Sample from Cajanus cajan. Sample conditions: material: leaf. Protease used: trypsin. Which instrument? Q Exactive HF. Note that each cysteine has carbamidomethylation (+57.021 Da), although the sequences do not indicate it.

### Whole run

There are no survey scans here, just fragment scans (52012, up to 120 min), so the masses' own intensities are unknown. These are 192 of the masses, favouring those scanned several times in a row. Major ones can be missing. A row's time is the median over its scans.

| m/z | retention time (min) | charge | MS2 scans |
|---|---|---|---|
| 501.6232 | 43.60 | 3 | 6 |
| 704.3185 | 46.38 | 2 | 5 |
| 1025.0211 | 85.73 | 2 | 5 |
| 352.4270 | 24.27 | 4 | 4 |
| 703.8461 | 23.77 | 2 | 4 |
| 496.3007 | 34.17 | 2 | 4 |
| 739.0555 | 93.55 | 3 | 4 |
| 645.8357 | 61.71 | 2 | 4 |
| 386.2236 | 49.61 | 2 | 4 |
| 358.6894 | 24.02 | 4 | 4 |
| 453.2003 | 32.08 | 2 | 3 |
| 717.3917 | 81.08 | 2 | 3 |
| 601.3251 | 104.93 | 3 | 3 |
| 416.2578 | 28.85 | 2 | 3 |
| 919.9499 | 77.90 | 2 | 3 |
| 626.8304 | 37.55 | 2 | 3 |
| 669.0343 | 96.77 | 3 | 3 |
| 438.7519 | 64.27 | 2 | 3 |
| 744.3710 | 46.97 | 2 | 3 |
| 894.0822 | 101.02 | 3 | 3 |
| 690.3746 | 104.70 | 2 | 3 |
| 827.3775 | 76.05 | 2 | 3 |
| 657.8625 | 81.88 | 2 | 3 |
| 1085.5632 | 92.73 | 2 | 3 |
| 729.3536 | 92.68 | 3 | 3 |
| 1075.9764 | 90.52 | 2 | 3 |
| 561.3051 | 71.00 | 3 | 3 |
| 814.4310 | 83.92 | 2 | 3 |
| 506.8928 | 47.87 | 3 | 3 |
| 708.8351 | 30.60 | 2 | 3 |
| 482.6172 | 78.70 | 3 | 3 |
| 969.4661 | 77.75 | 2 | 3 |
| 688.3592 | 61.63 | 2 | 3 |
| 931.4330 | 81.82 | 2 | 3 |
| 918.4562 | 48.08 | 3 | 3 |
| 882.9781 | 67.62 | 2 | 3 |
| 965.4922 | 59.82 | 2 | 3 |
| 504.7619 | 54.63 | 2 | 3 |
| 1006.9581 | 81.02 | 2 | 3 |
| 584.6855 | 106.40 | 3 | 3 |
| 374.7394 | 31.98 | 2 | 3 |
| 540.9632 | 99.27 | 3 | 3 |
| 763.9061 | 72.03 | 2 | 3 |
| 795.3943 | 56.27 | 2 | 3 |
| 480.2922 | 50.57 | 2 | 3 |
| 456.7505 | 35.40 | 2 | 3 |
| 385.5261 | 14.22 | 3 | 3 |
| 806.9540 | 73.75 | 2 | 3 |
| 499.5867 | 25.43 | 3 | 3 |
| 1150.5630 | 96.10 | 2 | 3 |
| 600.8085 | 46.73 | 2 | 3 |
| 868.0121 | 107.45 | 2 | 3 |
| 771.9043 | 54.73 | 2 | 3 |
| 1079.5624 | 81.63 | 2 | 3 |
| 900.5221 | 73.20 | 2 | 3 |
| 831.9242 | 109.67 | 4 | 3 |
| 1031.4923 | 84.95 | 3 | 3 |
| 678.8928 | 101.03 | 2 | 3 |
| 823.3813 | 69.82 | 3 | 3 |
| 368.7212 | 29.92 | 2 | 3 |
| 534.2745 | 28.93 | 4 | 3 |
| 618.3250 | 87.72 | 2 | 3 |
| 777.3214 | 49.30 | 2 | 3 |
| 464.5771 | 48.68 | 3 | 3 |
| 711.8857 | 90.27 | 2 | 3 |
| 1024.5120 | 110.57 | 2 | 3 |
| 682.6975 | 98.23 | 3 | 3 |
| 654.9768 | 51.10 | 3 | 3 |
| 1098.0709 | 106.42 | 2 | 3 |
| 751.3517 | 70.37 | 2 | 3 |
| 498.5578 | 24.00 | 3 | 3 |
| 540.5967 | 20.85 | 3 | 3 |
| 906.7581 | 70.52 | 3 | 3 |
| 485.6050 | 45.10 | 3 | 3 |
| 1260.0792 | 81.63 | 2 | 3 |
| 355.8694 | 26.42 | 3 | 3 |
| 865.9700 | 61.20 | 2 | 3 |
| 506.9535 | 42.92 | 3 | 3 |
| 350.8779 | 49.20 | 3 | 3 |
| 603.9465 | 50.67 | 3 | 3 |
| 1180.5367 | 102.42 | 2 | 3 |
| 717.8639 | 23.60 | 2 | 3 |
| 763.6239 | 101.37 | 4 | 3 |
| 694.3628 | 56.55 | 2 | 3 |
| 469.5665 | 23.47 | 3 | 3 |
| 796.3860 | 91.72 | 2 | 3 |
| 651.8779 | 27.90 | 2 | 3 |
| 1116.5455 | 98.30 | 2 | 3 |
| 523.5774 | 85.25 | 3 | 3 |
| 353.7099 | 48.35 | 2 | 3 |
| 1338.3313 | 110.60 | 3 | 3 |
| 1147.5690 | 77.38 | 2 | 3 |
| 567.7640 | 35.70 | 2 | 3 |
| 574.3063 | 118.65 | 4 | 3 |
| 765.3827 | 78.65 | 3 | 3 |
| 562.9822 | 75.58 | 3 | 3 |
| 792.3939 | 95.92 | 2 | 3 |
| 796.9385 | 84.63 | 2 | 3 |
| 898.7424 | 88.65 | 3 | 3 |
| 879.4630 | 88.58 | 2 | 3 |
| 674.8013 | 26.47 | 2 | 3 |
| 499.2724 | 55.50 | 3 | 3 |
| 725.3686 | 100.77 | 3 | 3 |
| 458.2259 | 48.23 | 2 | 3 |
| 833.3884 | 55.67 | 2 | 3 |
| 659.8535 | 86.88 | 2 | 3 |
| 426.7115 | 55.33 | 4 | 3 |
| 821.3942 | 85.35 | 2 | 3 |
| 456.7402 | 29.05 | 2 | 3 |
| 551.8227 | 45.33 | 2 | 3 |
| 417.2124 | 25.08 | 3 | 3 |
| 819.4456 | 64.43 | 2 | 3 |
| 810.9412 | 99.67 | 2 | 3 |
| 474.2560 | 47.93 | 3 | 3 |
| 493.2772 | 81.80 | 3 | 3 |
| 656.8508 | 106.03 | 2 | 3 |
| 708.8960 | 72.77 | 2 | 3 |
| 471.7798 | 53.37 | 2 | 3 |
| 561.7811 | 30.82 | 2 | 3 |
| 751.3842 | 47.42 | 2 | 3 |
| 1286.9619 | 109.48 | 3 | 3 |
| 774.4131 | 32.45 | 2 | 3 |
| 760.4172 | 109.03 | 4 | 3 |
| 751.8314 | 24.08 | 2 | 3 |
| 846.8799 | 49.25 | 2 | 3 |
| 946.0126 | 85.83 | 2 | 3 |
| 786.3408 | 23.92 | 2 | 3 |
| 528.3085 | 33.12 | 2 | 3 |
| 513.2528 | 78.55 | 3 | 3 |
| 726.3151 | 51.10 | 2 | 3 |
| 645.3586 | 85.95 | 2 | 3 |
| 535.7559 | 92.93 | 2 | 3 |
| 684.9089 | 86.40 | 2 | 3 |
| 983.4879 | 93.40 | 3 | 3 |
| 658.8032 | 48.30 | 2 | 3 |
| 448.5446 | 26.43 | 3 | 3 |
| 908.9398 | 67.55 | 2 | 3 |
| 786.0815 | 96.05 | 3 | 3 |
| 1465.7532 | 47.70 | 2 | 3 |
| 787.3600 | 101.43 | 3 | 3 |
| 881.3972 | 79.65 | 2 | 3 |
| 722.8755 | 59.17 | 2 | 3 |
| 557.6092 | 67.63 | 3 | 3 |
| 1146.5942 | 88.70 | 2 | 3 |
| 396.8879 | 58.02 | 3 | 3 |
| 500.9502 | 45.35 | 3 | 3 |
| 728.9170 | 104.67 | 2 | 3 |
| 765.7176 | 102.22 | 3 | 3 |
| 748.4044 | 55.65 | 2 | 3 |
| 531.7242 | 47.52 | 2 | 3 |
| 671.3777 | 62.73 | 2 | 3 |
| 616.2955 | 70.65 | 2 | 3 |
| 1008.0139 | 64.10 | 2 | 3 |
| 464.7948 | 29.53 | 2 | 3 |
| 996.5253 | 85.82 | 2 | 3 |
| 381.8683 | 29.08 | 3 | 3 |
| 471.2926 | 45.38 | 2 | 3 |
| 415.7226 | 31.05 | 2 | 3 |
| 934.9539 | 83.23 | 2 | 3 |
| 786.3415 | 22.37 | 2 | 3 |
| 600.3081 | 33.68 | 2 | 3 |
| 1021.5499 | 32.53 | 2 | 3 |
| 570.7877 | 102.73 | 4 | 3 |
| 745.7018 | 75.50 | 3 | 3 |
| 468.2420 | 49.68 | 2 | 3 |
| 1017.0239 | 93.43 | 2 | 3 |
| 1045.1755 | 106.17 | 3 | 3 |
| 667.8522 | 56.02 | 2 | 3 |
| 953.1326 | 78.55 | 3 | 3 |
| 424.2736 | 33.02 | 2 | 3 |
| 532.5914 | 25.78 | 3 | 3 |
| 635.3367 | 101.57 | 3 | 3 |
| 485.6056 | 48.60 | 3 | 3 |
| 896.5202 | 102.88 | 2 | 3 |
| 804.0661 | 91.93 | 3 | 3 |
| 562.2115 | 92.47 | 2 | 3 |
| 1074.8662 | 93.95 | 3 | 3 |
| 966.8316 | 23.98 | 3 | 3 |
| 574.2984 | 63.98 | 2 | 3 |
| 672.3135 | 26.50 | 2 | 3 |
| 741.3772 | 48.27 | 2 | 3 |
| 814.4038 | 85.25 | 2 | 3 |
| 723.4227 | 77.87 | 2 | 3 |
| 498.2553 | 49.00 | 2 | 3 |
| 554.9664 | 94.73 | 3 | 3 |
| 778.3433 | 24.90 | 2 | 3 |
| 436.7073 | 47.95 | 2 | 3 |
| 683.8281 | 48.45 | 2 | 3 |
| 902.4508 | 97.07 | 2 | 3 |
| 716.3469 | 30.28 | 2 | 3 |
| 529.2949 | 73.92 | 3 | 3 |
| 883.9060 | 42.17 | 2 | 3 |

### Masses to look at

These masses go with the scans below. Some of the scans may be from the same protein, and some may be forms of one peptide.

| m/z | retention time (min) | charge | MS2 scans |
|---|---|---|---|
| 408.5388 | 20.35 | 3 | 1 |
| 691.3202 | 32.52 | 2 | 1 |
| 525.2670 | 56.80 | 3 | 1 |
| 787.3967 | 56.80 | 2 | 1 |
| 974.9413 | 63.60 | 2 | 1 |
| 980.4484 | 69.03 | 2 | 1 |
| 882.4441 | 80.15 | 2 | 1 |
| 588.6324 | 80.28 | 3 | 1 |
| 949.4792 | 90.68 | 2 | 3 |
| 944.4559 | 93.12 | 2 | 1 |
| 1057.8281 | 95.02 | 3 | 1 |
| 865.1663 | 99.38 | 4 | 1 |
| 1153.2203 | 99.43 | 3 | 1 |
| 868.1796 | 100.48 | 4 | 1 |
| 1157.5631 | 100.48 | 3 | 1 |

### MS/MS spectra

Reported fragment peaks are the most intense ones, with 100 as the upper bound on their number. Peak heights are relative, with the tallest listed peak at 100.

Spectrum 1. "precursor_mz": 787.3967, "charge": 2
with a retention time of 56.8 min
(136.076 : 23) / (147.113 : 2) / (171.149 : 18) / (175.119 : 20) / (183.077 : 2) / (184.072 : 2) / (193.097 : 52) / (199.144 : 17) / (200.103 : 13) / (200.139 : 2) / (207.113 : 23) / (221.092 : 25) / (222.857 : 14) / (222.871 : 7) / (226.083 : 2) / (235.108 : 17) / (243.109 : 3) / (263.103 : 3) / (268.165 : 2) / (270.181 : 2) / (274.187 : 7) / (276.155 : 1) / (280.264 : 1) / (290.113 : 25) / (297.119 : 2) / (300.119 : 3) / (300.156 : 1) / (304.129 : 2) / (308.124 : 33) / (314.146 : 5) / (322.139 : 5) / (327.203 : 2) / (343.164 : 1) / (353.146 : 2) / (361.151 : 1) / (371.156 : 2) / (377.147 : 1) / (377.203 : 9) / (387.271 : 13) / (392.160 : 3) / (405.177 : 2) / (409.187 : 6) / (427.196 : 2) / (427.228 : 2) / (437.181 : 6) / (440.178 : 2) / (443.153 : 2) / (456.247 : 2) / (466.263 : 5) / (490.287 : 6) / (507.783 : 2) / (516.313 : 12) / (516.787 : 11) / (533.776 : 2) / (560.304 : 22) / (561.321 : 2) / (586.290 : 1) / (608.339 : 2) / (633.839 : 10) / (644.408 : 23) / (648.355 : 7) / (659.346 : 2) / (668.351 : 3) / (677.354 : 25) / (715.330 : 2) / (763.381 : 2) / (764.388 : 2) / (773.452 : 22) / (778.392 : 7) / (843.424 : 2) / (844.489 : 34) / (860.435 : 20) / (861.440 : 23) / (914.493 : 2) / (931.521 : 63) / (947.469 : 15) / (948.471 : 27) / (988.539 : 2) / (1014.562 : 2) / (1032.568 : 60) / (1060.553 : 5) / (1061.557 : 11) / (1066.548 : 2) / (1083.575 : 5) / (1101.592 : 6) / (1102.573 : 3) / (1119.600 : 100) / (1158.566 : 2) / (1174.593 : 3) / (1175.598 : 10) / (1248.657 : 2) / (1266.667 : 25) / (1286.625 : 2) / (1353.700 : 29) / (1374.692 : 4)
Annotation: 175.12 [y1], 274.19 [y2], 387.27 [y3], 516.31 [y4], 644.41 [y5], 773.45 [y6], 844.49 [y7], 931.52 [y8], 466.26 [y8(2+)], 1032.57 [y9], 516.79 [y9(2+)], 1119.60 [y10], 560.30 [y10(2+)], 1266.67 [y11], 633.84 [y11(2+)], 1353.70 [y12], 677.35 [y12(2+)], 221.09 [b2], 308.12 [b3], 914.49 [y8-17], 1014.56 [y9-18], 507.78 [y9-18(2+)], 1101.59 [y10-18], 1102.57 [y10-17], 1248.66 [y11-18], 668.35 [y12-18(2+)], 290.11 [b3-18], 437.18 [b4-18], 193.10 [a2], 778.39 [p-18(2+)], 207.11 [internal SF-28], 235.11 [internal SF], 304.13 [internal SFS-18], 322.14 [internal SFS], 136.08 [imm Y]
Hits:
* GYSFSTSAEKEIVR (0.99)
Further peaks fit a co-eluting peptide: VVAQNLSPDSALTEK (2+, m/z 786.42): 147.11 [y1], 199.14 [b2], 270.18 [b3], 276.16 [y2], 377.20 [y3], 490.29 [y4], 561.32 [y5], 648.36 [y6], 763.38 [y7], 860.44 [y8], 947.47 [y9], 1060.55 [y10], 1174.59 [y11]

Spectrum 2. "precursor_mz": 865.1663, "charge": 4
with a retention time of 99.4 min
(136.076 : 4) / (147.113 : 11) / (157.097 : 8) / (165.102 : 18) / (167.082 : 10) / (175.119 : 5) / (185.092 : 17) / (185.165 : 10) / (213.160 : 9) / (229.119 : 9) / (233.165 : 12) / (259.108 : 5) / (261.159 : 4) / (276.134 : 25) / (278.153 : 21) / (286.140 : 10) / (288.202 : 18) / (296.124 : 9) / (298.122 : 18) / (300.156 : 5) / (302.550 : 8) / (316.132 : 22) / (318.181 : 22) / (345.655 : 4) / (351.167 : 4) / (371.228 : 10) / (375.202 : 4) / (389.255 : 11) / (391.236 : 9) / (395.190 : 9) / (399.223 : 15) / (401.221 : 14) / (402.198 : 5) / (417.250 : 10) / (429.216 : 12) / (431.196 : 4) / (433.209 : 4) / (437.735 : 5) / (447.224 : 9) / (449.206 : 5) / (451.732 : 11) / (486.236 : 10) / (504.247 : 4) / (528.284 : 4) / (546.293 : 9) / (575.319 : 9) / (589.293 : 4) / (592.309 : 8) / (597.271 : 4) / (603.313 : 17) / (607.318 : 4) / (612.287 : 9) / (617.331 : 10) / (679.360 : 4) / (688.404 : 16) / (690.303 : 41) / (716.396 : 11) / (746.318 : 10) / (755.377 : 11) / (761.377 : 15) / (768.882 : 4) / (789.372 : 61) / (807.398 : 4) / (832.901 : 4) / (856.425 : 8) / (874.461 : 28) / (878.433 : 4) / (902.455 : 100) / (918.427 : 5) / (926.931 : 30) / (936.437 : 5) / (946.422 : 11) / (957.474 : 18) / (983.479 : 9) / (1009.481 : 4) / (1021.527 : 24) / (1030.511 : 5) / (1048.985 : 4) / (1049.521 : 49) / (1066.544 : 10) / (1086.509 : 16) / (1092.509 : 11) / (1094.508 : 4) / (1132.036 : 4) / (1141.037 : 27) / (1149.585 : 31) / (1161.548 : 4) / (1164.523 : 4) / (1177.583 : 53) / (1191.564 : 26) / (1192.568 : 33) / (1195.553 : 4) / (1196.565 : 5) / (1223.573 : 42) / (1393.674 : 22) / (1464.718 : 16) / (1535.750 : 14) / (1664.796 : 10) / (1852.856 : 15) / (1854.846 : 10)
Annotation: 147.11 [y1], 278.15 [y2], 391.24 [y3], 592.31 [y5], 755.38 [y6], 856.43 [y7], 957.47 [y8], 1086.51 [y9], 1223.57 [y10], 612.29 [y10(2+)], 1393.67 [y12], 1464.72 [y13], 1535.75 [y14], 1664.80 [y15], 832.90 [y15(2+)], 1852.86 [y17], 926.93 [y17(2+)], 983.48 [y18(2+)], 1048.99 [y19(2+)], 1092.51 [y20(2+)], 1141.04 [y21(2+)], 690.30 [b5], 345.66 [b5(2+)], 789.37 [b6], 395.19 [b6(2+)], 902.46 [b7], 451.73 [b7(2+)], 1049.52 [b8], 1177.58 [b9], 589.29 [b9(2+)], 918.43 [y17-17(2+)], 1132.04 [y21-18(2+)], 1196.57 [y22-17(2+)], 761.38 [a6], 874.46 [a7], 1021.53 [a8], 1149.59 [a9], 157.10 [internal PS-28], 167.08 [internal PS-18], 185.09 [internal PS], 185.17 [internal VL-28], 213.16 [internal VL], 229.12 [internal EV], 233.17 [internal LF-28], 261.16 [internal LF], 276.13 [internal FQ], 298.12 [internal PSM-18], 316.13 [internal PSM], 429.22 [internal PSMI], 431.20 [internal IGME], 486.24 [internal PSMIG], 136.08 [imm Y]
Hits:
* FRCPEVLFQPSMIGMEAAGIHETTYNSIMK (0.99)

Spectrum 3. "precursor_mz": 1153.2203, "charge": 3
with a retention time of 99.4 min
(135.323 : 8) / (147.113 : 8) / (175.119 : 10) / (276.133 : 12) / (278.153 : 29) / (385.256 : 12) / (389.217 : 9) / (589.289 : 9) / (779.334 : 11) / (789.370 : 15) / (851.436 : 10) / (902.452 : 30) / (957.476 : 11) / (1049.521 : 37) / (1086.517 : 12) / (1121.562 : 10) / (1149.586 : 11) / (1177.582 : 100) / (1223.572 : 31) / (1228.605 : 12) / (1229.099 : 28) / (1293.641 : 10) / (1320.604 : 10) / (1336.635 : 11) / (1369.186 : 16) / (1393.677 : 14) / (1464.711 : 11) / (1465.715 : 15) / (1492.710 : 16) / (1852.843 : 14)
Same neutral mass as scan 2, in a different charge state and at about the same time. The peaks in common include scan 2's y1, y2, y8, y9, y10, y12, y13 and y17.
Annotation: 147.11 [y1], 278.15 [y2], 957.48 [y8], 1086.52 [y9], 1223.57 [y10], 1393.68 [y12], 1464.71 [y13], 1852.84 [y17], 789.37 [b6], 902.45 [b7], 1049.52 [b8], 1177.58 [b9], 589.29 [b9(2+)], 1492.71 [b12], 1149.59 [a9], 276.13 [internal FQ], 389.22 [internal LFQ], 1465.72 [y13 13C]
Hits:
* FRCPEVLFQPSMIGMEAAGIHETTYNSIMK (0.90)

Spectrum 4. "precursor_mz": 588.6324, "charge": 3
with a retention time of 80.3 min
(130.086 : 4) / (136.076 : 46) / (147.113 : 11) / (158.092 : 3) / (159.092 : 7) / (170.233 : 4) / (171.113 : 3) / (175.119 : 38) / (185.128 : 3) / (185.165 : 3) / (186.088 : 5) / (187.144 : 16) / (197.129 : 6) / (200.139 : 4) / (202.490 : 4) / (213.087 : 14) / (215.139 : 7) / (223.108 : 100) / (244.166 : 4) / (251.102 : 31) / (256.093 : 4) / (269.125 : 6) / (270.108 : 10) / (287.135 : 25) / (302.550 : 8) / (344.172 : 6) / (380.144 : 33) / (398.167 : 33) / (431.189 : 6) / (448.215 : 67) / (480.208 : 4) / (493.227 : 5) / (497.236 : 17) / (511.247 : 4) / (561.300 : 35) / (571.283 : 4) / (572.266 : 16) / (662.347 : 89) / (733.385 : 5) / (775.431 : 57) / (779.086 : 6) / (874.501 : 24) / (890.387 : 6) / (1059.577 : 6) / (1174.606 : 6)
Annotation: 175.12 [y1], 448.22 [y4], 561.30 [y5], 662.35 [y6], 775.43 [y7], 874.50 [y8], 1059.58 [y10], 1174.61 [y11], 251.10 [b2], 380.14 [b3], 493.23 [b4], 890.39 [b8], 158.09 [y1-17], 287.14 [y2-17], 431.19 [y4-17], 572.27 [b5-18], 223.11 [a2], 171.11 [internal IG], 186.09 [internal GQ], 187.14 [internal IT-28], 197.13 [internal IT-18], 213.09 [internal PD], 215.14 [internal IT], 270.11 [internal PDG], 398.17 [internal PDGQ], 497.24 [internal PDGQV], 136.08 [imm Y]
Hits:
* SYELPDGQVITIGSER (0.99)

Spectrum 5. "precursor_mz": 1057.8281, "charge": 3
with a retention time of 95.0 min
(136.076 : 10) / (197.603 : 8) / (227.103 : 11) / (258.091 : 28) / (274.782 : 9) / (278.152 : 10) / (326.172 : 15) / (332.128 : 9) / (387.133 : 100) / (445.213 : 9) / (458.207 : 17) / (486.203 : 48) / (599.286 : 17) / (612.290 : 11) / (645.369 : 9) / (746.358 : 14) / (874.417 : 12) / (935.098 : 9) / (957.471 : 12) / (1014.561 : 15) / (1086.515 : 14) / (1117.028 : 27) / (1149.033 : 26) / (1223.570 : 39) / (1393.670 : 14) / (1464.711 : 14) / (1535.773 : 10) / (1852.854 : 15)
Annotation: 278.15 [y2], 957.47 [y8], 1086.52 [y9], 1223.57 [y10], 612.29 [y10(2+)], 1393.67 [y12], 1464.71 [y13], 1852.85 [y17], 1149.03 [y21(2+)], 258.09 [b2], 387.13 [b3], 486.20 [b4], 599.29 [b5], 746.36 [b6], 874.42 [b7], 1117.03 [y21-64(2+)], 458.21 [a4], 227.10 [internal PE], 326.17 [internal PEV], 332.13 [internal PSM[+15.9949]], 445.21 [internal PSM[+15.9949]I], 136.08 [imm Y]
Hits:
* CPEVLFQPSM[+15.9949]IGMEAAGIHETTYNSIMK picked at isotope +1 (0.90)
* CPEVLFQPSMIGM[+15.9949]EAAGIHETTYNSIMK picked at isotope +1 (0.10)
The peaks do not settle the modification site.

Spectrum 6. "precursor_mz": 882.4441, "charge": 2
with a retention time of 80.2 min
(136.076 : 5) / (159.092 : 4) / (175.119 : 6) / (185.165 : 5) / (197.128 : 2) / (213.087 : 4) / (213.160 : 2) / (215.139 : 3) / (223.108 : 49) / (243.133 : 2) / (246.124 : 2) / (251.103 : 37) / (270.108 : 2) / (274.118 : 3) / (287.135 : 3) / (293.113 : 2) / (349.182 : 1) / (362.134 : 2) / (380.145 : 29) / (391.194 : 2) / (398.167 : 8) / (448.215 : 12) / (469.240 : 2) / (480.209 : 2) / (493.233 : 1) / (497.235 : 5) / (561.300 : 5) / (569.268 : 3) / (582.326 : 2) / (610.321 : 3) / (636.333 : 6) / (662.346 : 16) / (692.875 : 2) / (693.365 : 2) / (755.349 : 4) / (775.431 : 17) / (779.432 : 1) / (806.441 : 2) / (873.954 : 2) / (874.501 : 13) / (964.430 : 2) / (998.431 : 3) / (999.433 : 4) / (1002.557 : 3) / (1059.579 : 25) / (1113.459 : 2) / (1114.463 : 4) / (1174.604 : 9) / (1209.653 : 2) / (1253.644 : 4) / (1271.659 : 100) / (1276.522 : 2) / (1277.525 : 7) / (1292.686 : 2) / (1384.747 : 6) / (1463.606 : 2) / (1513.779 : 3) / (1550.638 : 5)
The same neutral mass as scan 4, in a different charge state and at about the same time. Shared peaks include that scan's y1, y4, y5, y6, y7, y8, y10 and y11.
Annotation: 175.12 [y1], 391.19 [y3], 448.22 [y4], 561.30 [y5], 662.35 [y6], 775.43 [y7], 874.50 [y8], 1002.56 [y9], 1059.58 [y10], 1174.60 [y11], 1271.66 [y12], 636.33 [y12(2+)], 1384.75 [y13], 692.88 [y13(2+)], 1513.78 [y14], 251.10 [b2], 380.15 [b3], 493.23 [b4], 287.14 [y2-17], 1253.64 [y12-18], 362.13 [b3-18], 223.11 [a2], 197.13 [internal IT-18], 213.09 [internal PD], 215.14 [internal IT], 243.13 [internal EL], 270.11 [internal PDG], 293.11 [internal YE], 398.17 [internal PDGQ], 497.24 [internal PDGQV], 610.32 [internal PDGQVI], 136.08 [imm Y]
Hits:
* SYELPDGQVITIGSER (0.99)
Further peaks fit a co-eluting peptide: LVSWYDNEWGYSSR (2+, m/z 881.40): 213.16 [b2], 349.18 [y3], 569.27 [y5], 755.35 [y6], 998.43 [y8], 1113.46 [y9], 1276.52 [y10]

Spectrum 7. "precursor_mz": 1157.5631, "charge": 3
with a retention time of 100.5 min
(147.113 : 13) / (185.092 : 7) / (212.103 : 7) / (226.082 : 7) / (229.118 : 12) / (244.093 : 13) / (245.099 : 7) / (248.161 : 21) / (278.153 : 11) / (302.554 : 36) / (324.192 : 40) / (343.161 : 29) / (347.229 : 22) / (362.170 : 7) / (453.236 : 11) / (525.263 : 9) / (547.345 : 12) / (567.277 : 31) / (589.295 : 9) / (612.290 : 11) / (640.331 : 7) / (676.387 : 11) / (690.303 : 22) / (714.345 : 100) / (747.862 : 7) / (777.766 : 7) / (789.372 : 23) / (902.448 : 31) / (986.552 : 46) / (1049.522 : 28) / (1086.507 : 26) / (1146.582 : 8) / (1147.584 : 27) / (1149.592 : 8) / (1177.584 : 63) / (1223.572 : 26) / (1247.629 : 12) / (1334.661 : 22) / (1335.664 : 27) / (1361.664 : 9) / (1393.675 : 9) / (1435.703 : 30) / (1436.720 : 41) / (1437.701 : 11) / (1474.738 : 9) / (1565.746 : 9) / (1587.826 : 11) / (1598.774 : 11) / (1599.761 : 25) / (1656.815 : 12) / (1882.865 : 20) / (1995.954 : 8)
Annotation: 147.11 [y1], 278.15 [y2], 1086.51 [y9], 1223.57 [y10], 612.29 [y10(2+)], 1393.68 [y12], 747.86 [y13(2+)], 1565.75 [y14], 1882.87 [y17], 1995.95 [y18], 690.30 [b5], 789.37 [b6], 902.45 [b7], 1049.52 [b8], 525.26 [b8(2+)], 1177.58 [b9], 589.30 [b9(2+)], 1361.66 [b11], 1474.74 [b12], 1587.83 [b13], 1149.59 [a9]
Hits:
* FRCPEVLFQPSLIGMEATGIHETTYNSIMK picked at isotope +1 (0.90)

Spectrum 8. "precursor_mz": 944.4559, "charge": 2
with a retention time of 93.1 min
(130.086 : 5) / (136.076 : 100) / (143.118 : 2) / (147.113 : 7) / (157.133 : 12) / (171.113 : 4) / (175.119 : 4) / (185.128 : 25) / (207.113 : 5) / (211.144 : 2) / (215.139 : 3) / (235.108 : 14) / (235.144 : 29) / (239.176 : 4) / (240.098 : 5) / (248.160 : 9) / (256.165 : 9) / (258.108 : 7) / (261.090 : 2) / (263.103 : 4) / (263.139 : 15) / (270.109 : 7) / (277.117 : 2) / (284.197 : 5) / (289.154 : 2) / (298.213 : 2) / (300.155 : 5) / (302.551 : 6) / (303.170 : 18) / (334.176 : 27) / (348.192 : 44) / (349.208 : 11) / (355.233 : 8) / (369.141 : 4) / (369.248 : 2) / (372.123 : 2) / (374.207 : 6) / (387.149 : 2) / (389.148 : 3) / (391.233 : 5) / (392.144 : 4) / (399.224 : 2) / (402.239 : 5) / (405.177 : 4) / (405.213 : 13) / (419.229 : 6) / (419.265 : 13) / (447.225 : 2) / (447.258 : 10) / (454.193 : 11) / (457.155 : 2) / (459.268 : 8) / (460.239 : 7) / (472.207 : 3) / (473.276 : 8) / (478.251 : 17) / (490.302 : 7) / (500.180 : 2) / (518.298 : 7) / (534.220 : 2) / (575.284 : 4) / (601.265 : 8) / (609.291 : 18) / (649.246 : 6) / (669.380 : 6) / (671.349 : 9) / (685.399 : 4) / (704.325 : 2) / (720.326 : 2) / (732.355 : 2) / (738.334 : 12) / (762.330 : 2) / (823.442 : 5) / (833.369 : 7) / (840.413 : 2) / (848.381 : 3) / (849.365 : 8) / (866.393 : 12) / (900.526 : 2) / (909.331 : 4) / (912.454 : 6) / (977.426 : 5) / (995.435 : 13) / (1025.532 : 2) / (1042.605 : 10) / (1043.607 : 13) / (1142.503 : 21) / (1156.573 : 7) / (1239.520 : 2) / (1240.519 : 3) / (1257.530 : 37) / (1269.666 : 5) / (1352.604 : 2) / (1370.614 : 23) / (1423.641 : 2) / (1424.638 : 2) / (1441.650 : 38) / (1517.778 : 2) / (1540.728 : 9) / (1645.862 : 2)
Annotation: 147.11 [y1], 248.16 [y2], 349.21 [y3], 478.25 [y4], 609.29 [y5], 738.33 [y6], 866.39 [y7], 995.44 [y8], 1142.50 [y9], 1257.53 [y10], 1370.61 [y11], 1441.65 [y12], 1540.73 [y13], 185.13 [b2], 348.19 [b3], 447.26 [b4], 518.30 [b5], 130.09 [y1-17], 460.24 [y4-18], 720.33 [y6-18], 848.38 [y7-18], 849.37 [y7-17], 977.43 [y8-18], 1239.52 [y10-18], 1352.60 [y11-18], 1423.64 [y12-18], 157.13 [a2], 419.27 [a4], 490.30 [a5], 143.12 [internal VA-28], 171.11 [internal VA], 207.11 [internal AY-28], 235.11 [internal AY], 235.14 [internal YV-28], 240.10 [internal EQ-18], 258.11 [internal EQ], 261.09 [internal EM], 263.10 [internal DF], 263.14 [internal YV], 277.12 [internal FE], 284.20 [internal VAL], 300.16 [internal ALD], 334.18 [internal AYV], 369.14 [internal EQE-18], 387.15 [internal EQE], 389.15 [internal QEM], 392.14 [internal DFE], 399.22 [internal VALD], 405.18 [internal FEQ], 405.21 [internal AYVA], 447.23 [internal ALDF], 534.22 [internal FEQE], 136.08 [imm Y], 1240.52 [y10-18 13C], 1424.64 [y12-18 13C]
Hits:
* LAYVALDFEQEMETTK (0.99)

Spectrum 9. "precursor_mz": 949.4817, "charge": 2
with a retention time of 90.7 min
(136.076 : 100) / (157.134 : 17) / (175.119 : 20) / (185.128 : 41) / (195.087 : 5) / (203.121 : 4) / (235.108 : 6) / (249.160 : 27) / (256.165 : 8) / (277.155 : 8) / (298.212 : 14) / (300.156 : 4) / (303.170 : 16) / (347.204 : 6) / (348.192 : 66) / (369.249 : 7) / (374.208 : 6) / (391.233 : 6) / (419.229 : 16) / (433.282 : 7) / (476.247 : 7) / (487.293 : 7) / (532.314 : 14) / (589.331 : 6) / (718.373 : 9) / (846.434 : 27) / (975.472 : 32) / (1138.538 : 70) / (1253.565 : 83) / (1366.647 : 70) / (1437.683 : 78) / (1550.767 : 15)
Annotation: 175.12 [y1], 347.20 [y3], 476.25 [y4], 589.33 [y5], 718.37 [y6], 846.43 [y7], 975.47 [y8], 1138.54 [y9], 1253.57 [y10], 1366.65 [y11], 1437.68 [y12], 1550.77 [y13], 185.13 [b2], 348.19 [b3], 532.31 [b5], 157.13 [a2], 235.11 [internal AY], 249.16 [internal YI-28], 277.16 [internal YI], 298.21 [internal IAL], 300.16 [internal ALD], 419.23 [internal AYIA], 136.08 [imm Y]
Hits:
* LAYIALDYEQELETAR (0.99)

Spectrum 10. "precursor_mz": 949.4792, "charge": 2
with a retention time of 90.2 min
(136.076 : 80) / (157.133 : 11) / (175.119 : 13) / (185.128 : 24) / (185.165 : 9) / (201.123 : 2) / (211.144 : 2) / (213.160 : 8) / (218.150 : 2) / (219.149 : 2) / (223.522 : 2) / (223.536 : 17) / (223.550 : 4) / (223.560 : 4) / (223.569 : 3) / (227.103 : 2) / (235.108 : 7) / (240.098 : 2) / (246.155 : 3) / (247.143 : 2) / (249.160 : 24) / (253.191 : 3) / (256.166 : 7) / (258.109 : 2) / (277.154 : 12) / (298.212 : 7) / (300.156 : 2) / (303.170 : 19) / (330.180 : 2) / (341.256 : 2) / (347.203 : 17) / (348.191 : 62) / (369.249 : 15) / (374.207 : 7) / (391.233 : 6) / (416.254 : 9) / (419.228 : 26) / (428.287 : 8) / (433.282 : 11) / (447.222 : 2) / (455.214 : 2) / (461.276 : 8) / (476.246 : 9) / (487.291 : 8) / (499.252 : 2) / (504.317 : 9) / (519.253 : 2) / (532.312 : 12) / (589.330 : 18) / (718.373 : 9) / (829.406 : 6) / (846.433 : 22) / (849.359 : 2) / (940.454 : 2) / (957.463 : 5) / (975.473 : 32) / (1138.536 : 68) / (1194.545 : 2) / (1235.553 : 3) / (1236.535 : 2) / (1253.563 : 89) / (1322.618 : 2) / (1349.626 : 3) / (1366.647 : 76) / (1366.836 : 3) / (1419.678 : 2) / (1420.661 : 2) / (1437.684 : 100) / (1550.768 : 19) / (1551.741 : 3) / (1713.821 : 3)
Same precursor as scan 9. Shared peaks include that scan's y6, y7, y8, y9, y10, y11, y12 and y13.
Annotation: 175.12 [y1], 246.16 [y2], 347.20 [y3], 476.25 [y4], 589.33 [y5], 718.37 [y6], 846.43 [y7], 975.47 [y8], 1138.54 [y9], 1253.56 [y10], 1366.65 [y11], 1437.68 [y12], 1550.77 [y13], 1713.82 [y14], 185.13 [b2], 348.19 [b3], 461.28 [b4], 532.31 [b5], 829.41 [y7-17], 957.46 [y8-18], 1235.55 [y10-18], 1236.54 [y10-17], 1349.63 [y11-17], 1419.68 [y12-18], 1420.66 [y12-17], 330.18 [b3-18], 157.13 [a2], 433.28 [a4], 504.32 [a5], 235.11 [internal AY], 240.10 [internal EQ-18], 249.16 [internal YI-28], 258.11 [internal EQ], 277.15 [internal YI], 298.21 [internal IAL], 300.16 [internal ALD], 419.23 [internal AYIA], 136.08 [imm Y]
Hits:
* LAYIALDYEQELETAR (0.99)

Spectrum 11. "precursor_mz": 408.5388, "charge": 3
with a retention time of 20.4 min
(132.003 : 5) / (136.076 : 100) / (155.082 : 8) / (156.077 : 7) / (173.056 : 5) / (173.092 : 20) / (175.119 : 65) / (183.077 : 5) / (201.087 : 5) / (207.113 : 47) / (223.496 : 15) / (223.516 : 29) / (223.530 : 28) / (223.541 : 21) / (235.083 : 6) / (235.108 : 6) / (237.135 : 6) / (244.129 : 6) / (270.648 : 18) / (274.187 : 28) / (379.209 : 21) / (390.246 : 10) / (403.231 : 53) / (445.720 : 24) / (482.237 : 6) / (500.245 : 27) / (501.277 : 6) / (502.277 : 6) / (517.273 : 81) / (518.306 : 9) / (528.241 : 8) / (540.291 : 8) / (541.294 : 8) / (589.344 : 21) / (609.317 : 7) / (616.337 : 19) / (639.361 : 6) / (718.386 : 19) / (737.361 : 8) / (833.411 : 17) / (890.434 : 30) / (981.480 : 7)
Annotation: 175.12 [y1], 390.25 [y3], 518.31 [y4], 589.34 [y5], 718.39 [y6], 833.41 [y7], 890.43 [y8], 445.72 [y8(2+)], 235.11 [b2], 501.28 [y4-17], 207.11 [a2], 173.06 [internal GD], 173.09 [internal EA-28], 183.08 [internal EA-18], 201.09 [internal EA], 136.08 [imm Y]
Hits:
* AYVGDEAQSKR (0.99)

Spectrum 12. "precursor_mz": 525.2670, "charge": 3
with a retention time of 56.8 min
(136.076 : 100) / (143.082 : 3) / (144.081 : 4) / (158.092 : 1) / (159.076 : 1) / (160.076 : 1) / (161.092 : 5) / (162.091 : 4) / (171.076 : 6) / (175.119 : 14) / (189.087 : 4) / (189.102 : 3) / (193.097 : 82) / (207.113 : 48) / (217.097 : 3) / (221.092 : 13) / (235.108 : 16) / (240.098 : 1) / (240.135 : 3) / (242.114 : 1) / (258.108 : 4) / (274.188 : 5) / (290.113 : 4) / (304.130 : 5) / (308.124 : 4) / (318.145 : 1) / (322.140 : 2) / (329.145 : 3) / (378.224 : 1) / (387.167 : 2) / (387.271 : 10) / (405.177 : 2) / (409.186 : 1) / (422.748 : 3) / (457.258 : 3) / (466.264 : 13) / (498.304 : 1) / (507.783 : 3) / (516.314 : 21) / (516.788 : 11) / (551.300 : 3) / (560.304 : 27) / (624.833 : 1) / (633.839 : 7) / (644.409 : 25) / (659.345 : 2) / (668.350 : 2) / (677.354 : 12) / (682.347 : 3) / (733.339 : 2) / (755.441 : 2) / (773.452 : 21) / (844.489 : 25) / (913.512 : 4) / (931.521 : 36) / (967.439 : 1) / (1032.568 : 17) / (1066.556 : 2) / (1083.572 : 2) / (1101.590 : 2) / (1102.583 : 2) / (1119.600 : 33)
The same neutral mass as scan 1, at another charge and at about the same time. Shared peaks include that scan's y8, y8(2+), y9, y9(2+), y10, y10(2+), y11(2+) and y12(2+).
Annotation: 175.12 [y1], 274.19 [y2], 387.27 [y3], 516.31 [y4], 644.41 [y5], 773.45 [y6], 844.49 [y7], 422.75 [y7(2+)], 931.52 [y8], 466.26 [y8(2+)], 1032.57 [y9], 516.79 [y9(2+)], 1119.60 [y10], 560.30 [y10(2+)], 633.84 [y11(2+)], 677.35 [y12(2+)], 221.09 [b2], 308.12 [b3], 158.09 [y1-17], 498.30 [y4-18], 755.44 [y6-18], 378.22 [y6-18(2+)], 913.51 [y8-18], 457.26 [y8-18(2+)], 507.78 [y9-18(2+)], 1101.59 [y10-18], 1102.58 [y10-17], 551.30 [y10-18(2+)], 624.83 [y11-18(2+)], 668.35 [y12-18(2+)], 290.11 [b3-18], 193.10 [a2], 159.08 [internal SA], 161.09 [internal ST-28], 171.08 [internal ST-18], 189.09 [internal ST], 207.11 [internal SF-28], 217.10 [internal SF-18], 235.11 [internal SF], 304.13 [internal SFS-18], 322.14 [internal SFS], 136.08 [imm Y]
Hits:
* GYSFSTSAEKEIVR (0.99)

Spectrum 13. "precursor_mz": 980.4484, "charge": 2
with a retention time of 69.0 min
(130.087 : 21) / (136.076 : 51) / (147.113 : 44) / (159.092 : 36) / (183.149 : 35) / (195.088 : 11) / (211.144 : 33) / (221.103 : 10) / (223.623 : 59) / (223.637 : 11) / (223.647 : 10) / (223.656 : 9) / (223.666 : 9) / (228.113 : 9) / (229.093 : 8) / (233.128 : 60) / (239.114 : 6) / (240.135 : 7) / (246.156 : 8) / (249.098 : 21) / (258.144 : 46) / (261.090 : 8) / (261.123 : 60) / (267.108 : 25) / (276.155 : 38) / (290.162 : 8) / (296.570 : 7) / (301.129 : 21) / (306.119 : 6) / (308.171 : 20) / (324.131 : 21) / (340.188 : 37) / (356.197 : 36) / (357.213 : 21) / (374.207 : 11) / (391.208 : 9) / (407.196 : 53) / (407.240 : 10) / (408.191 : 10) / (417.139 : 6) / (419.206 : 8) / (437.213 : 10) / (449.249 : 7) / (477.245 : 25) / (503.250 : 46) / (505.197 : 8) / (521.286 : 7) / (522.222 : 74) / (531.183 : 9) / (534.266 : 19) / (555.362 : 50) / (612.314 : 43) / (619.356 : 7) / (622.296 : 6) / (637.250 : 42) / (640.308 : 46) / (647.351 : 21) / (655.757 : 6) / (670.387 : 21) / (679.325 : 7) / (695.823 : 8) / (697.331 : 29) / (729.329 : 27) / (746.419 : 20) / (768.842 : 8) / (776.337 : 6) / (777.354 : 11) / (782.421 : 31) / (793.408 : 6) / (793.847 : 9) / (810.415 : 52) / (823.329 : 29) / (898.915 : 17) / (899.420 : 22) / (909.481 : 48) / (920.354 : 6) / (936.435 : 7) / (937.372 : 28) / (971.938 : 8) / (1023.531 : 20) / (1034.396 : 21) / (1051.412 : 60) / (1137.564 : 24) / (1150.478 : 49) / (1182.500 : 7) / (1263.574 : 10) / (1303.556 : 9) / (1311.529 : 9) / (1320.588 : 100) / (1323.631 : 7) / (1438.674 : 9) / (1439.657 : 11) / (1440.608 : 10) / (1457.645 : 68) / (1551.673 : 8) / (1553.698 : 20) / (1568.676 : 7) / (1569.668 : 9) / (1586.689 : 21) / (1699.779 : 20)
Annotation: 147.11 [y1], 276.16 [y2], 407.20 [y3], 522.22 [y4], 637.25 [y5], 823.33 [y6], 937.37 [y7], 1051.41 [y8], 1150.48 [y9], 1263.57 [y10], 1320.59 [y11], 1457.65 [y12], 729.33 [y12(2+)], 1586.69 [y13], 793.85 [y13(2+)], 1699.78 [y14], 898.92 [y15(2+)], 261.12 [b2], 374.21 [b3], 503.25 [b4], 640.31 [b5], 697.33 [b6], 810.42 [b7], 909.48 [b8], 1023.53 [b9], 1137.56 [b10], 1438.67 [b12], 1553.70 [b13], 777.35 [b13(2+)], 130.09 [y1-17], 258.14 [y2-18], 505.20 [y4-17], 1034.40 [y8-17], 1303.56 [y11-17], 1440.61 [y12-17], 1568.68 [y13-18], 1569.67 [y13-17], 356.20 [b3-18], 622.30 [b5-18], 679.33 [b6-18], 768.84 [b13-17(2+)], 233.13 [a2], 612.31 [a5], 782.42 [a7], 971.94 [p-17(2+)], 183.15 [internal PI-28], 195.09 [internal HG], 211.14 [internal PI], 229.09 [internal NN], 239.11 [internal EH-28], 249.10 [internal EH-18], 261.09 [internal ME], 267.11 [internal EH], 301.13 [internal NW], 306.12 [internal EHG-18], 308.17 [internal HGI], 324.13 [internal EHG], 340.19 [internal PIE], 407.24 [internal HGIV], 417.14 [internal WDD], 437.21 [internal IEHG], 477.25 [internal PIEH], 531.18 [internal NWDD], 534.27 [internal PIEHG], 647.35 [internal PIEHGI], 136.08 [imm Y], 159.09 [imm W], 899.42 [y15(2+) 13C]
Hits:
* YPIEHGIVNNWDDMEK (0.99)

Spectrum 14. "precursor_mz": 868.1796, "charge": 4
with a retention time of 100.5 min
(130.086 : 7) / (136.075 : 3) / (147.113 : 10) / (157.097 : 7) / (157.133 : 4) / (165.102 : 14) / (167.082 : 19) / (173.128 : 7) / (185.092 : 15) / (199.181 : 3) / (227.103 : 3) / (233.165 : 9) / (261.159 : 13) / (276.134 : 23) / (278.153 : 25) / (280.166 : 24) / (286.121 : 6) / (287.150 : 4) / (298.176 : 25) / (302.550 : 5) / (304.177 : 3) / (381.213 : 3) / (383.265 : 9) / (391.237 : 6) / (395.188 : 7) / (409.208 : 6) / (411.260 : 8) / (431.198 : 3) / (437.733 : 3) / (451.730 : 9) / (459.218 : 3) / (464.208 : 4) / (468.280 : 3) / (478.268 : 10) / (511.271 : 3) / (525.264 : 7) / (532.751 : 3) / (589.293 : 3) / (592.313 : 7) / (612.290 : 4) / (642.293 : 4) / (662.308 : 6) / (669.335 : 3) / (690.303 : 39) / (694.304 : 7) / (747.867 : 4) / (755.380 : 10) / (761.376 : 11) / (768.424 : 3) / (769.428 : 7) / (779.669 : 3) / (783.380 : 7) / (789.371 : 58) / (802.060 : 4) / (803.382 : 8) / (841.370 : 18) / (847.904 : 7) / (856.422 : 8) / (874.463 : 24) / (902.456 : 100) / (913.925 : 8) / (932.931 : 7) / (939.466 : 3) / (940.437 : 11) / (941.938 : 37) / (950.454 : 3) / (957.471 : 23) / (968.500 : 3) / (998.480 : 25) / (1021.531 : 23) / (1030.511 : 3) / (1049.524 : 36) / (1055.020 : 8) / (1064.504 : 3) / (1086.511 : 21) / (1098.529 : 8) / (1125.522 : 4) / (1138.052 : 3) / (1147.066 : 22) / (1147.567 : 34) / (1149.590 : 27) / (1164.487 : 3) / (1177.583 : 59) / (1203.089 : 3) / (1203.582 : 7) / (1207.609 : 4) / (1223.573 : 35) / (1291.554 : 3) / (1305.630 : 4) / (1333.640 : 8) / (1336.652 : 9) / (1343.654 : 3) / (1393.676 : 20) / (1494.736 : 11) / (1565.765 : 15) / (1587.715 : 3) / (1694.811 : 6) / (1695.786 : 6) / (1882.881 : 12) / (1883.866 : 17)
Annotation: 147.11 [y1], 278.15 [y2], 391.24 [y3], 478.27 [y4], 592.31 [y5], 755.38 [y6], 856.42 [y7], 957.47 [y8], 1086.51 [y9], 1223.57 [y10], 612.29 [y10(2+)], 1336.65 [y11], 1393.68 [y12], 1494.74 [y13], 747.87 [y13(2+)], 1565.77 [y14], 783.38 [y14(2+)], 1694.81 [y15], 847.90 [y15(2+)], 1882.88 [y17], 941.94 [y17(2+)], 998.48 [y18(2+)], 1055.02 [y19(2+)], 1098.53 [y20(2+)], 1147.07 [y21(2+)], 304.18 [b2], 464.21 [b3], 690.30 [b5], 789.37 [b6], 395.19 [b6(2+)], 902.46 [b7], 451.73 [b7(2+)], 1049.52 [b8], 525.26 [b8(2+)], 1177.58 [b9], 589.29 [b9(2+)], 130.09 [y1-17], 939.47 [y8-18], 940.44 [y8-17], 932.93 [y17-18(2+)], 1138.05 [y21-18(2+)], 287.15 [b2-17], 1343.65 [b11-18], 1030.51 [b18-17(2+)], 662.31 [a5], 761.38 [a6], 874.46 [a7], 1021.53 [a8], 1149.59 [a9], 157.10 [internal PS-28], 167.08 [internal PS-18], 185.09 [internal PS], 227.10 [internal PE], 233.17 [internal LF-28], 261.16 [internal LF], 276.13 [internal FQ], 280.17 [internal PSL-18], 298.18 [internal PSL], 411.26 [internal PSLI], 431.20 [internal IGME], 468.28 [internal PSLIG], 136.08 [imm Y], 1147.57 [y21(2+) 13C]
Hits:
* FRCPEVLFQPSLIGMEATGIHETTYNSIMK (0.99)

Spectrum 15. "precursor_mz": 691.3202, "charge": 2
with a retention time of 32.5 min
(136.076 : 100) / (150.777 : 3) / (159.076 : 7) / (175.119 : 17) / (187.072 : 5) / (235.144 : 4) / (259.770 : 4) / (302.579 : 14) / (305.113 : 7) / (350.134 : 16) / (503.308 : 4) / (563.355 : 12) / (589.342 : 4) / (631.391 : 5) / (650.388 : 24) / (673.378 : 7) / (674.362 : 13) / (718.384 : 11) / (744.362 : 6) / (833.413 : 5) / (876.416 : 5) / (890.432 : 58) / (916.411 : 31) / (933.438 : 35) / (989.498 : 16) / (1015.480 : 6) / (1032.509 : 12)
Annotation: none made
Hits: not identified

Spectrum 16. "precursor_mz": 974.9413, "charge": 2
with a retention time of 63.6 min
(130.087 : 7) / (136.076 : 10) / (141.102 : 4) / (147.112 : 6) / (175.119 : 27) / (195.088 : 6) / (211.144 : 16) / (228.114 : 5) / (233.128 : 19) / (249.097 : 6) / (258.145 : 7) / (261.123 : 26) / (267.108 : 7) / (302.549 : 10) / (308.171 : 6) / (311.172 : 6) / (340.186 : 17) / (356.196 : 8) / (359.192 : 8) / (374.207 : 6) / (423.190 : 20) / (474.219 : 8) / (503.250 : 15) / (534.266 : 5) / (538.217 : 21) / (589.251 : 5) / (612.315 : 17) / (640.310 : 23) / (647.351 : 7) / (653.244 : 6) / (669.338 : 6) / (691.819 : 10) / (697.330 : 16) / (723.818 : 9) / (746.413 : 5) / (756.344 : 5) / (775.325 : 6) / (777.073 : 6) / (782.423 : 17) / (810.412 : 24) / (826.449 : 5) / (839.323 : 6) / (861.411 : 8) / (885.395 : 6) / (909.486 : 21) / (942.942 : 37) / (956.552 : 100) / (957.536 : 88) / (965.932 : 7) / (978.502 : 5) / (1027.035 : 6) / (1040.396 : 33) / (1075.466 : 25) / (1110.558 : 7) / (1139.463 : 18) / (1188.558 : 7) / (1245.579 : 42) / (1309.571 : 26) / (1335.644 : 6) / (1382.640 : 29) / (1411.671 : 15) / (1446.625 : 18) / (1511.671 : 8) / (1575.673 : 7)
Annotation: 147.11 [y1], 423.19 [y3], 538.22 [y4], 653.24 [y5], 839.32 [y6], 1040.40 [y8], 1139.46 [y9], 1309.57 [y11], 1446.63 [y12], 723.82 [y12(2+)], 1575.67 [y13], 261.12 [b2], 374.21 [b3], 503.25 [b4], 640.31 [b5], 697.33 [b6], 810.41 [b7], 909.49 [b8], 1110.56 [b10], 1411.67 [b12], 130.09 [y1-17], 258.15 [y2-18], 359.19 [y3-64], 474.22 [y4-64], 775.33 [y6-64], 1075.47 [y9-64], 1188.56 [y10-64], 1245.58 [y11-64], 1382.64 [y12-64], 691.82 [y12-64(2+)], 1511.67 [y13-64], 356.20 [b3-18], 978.50 [b9-18], 233.13 [a2], 612.32 [a5], 669.34 [a6], 782.42 [a7], 942.94 [p-64(2+)], 965.93 [p-18(2+)], 308.17 [internal HGI], 340.19 [internal PIE], 534.27 [internal PIEHG], 647.35 [internal PIEHGI], 136.08 [imm Y]
Hits:
* YPIEHGIVSNWDDM[+15.9949]EK (0.99)

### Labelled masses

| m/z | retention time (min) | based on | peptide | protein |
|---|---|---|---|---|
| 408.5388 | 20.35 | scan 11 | AYVGDEAQSKR | Actin-101 family (A0A151T7V4) |
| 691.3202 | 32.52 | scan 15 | not assigned | - |
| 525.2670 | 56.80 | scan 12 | GYSFSTSAEKEIVR | Actin-101 family (A0A151T7V4) |
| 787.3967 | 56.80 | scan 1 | GYSFSTSAEKEIVR | Actin-101 family (A0A151T7V4) |
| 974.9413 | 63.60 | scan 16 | YPIEHGIVSNWDDM[+15.9949]EK | Actin-101 family (A0A151T7V4) |
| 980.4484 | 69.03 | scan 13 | YPIEHGIVNNWDDMEK | a variant or close relative of Actin-101 family (A0A151T7V4) |
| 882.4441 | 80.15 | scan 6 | SYELPDGQVITIGSER | Actin-101 family (A0A151T7V4) |
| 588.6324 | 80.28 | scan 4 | SYELPDGQVITIGSER | Actin-101 family (A0A151T7V4) |
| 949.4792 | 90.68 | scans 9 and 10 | LAYIALDYEQELETAR | a variant or close relative of Actin-101 family (A0A151T7V4) |
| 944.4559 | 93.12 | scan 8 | LAYVALDFEQEMETTK | Actin-101 family (A0A151T7V4) |
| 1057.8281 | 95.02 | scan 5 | CPEVLFQPSM[+15.9949]IGMEAAGIHETTYNSIMK picked at isotope +1 (site uncertain) | a variant or close relative of Actin-101 family (A0A151T7V4) |
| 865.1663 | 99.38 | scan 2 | FRCPEVLFQPSMIGMEAAGIHETTYNSIMK | a variant or close relative of Actin-101 family (A0A151T7V4) |
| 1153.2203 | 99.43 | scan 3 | FRCPEVLFQPSMIGMEAAGIHETTYNSIMK | a variant or close relative of Actin-101 family (A0A151T7V4) |
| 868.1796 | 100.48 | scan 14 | FRCPEVLFQPSLIGMEATGIHETTYNSIMK | Actin-101 family (A0A151T7V4) |
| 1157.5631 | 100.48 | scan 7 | FRCPEVLFQPSLIGMEATGIHETTYNSIMK picked at isotope +1 | Actin-101 family (A0A151T7V4) |

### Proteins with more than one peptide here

- Scans 1, 2, 3, 4, 5, 6, 7, 8, 9, 10, 11, 12, 13, 14 and 16: 10 peptides of Actin-101 family (KK1_017682, A0A151T7V4) or of its close relatives.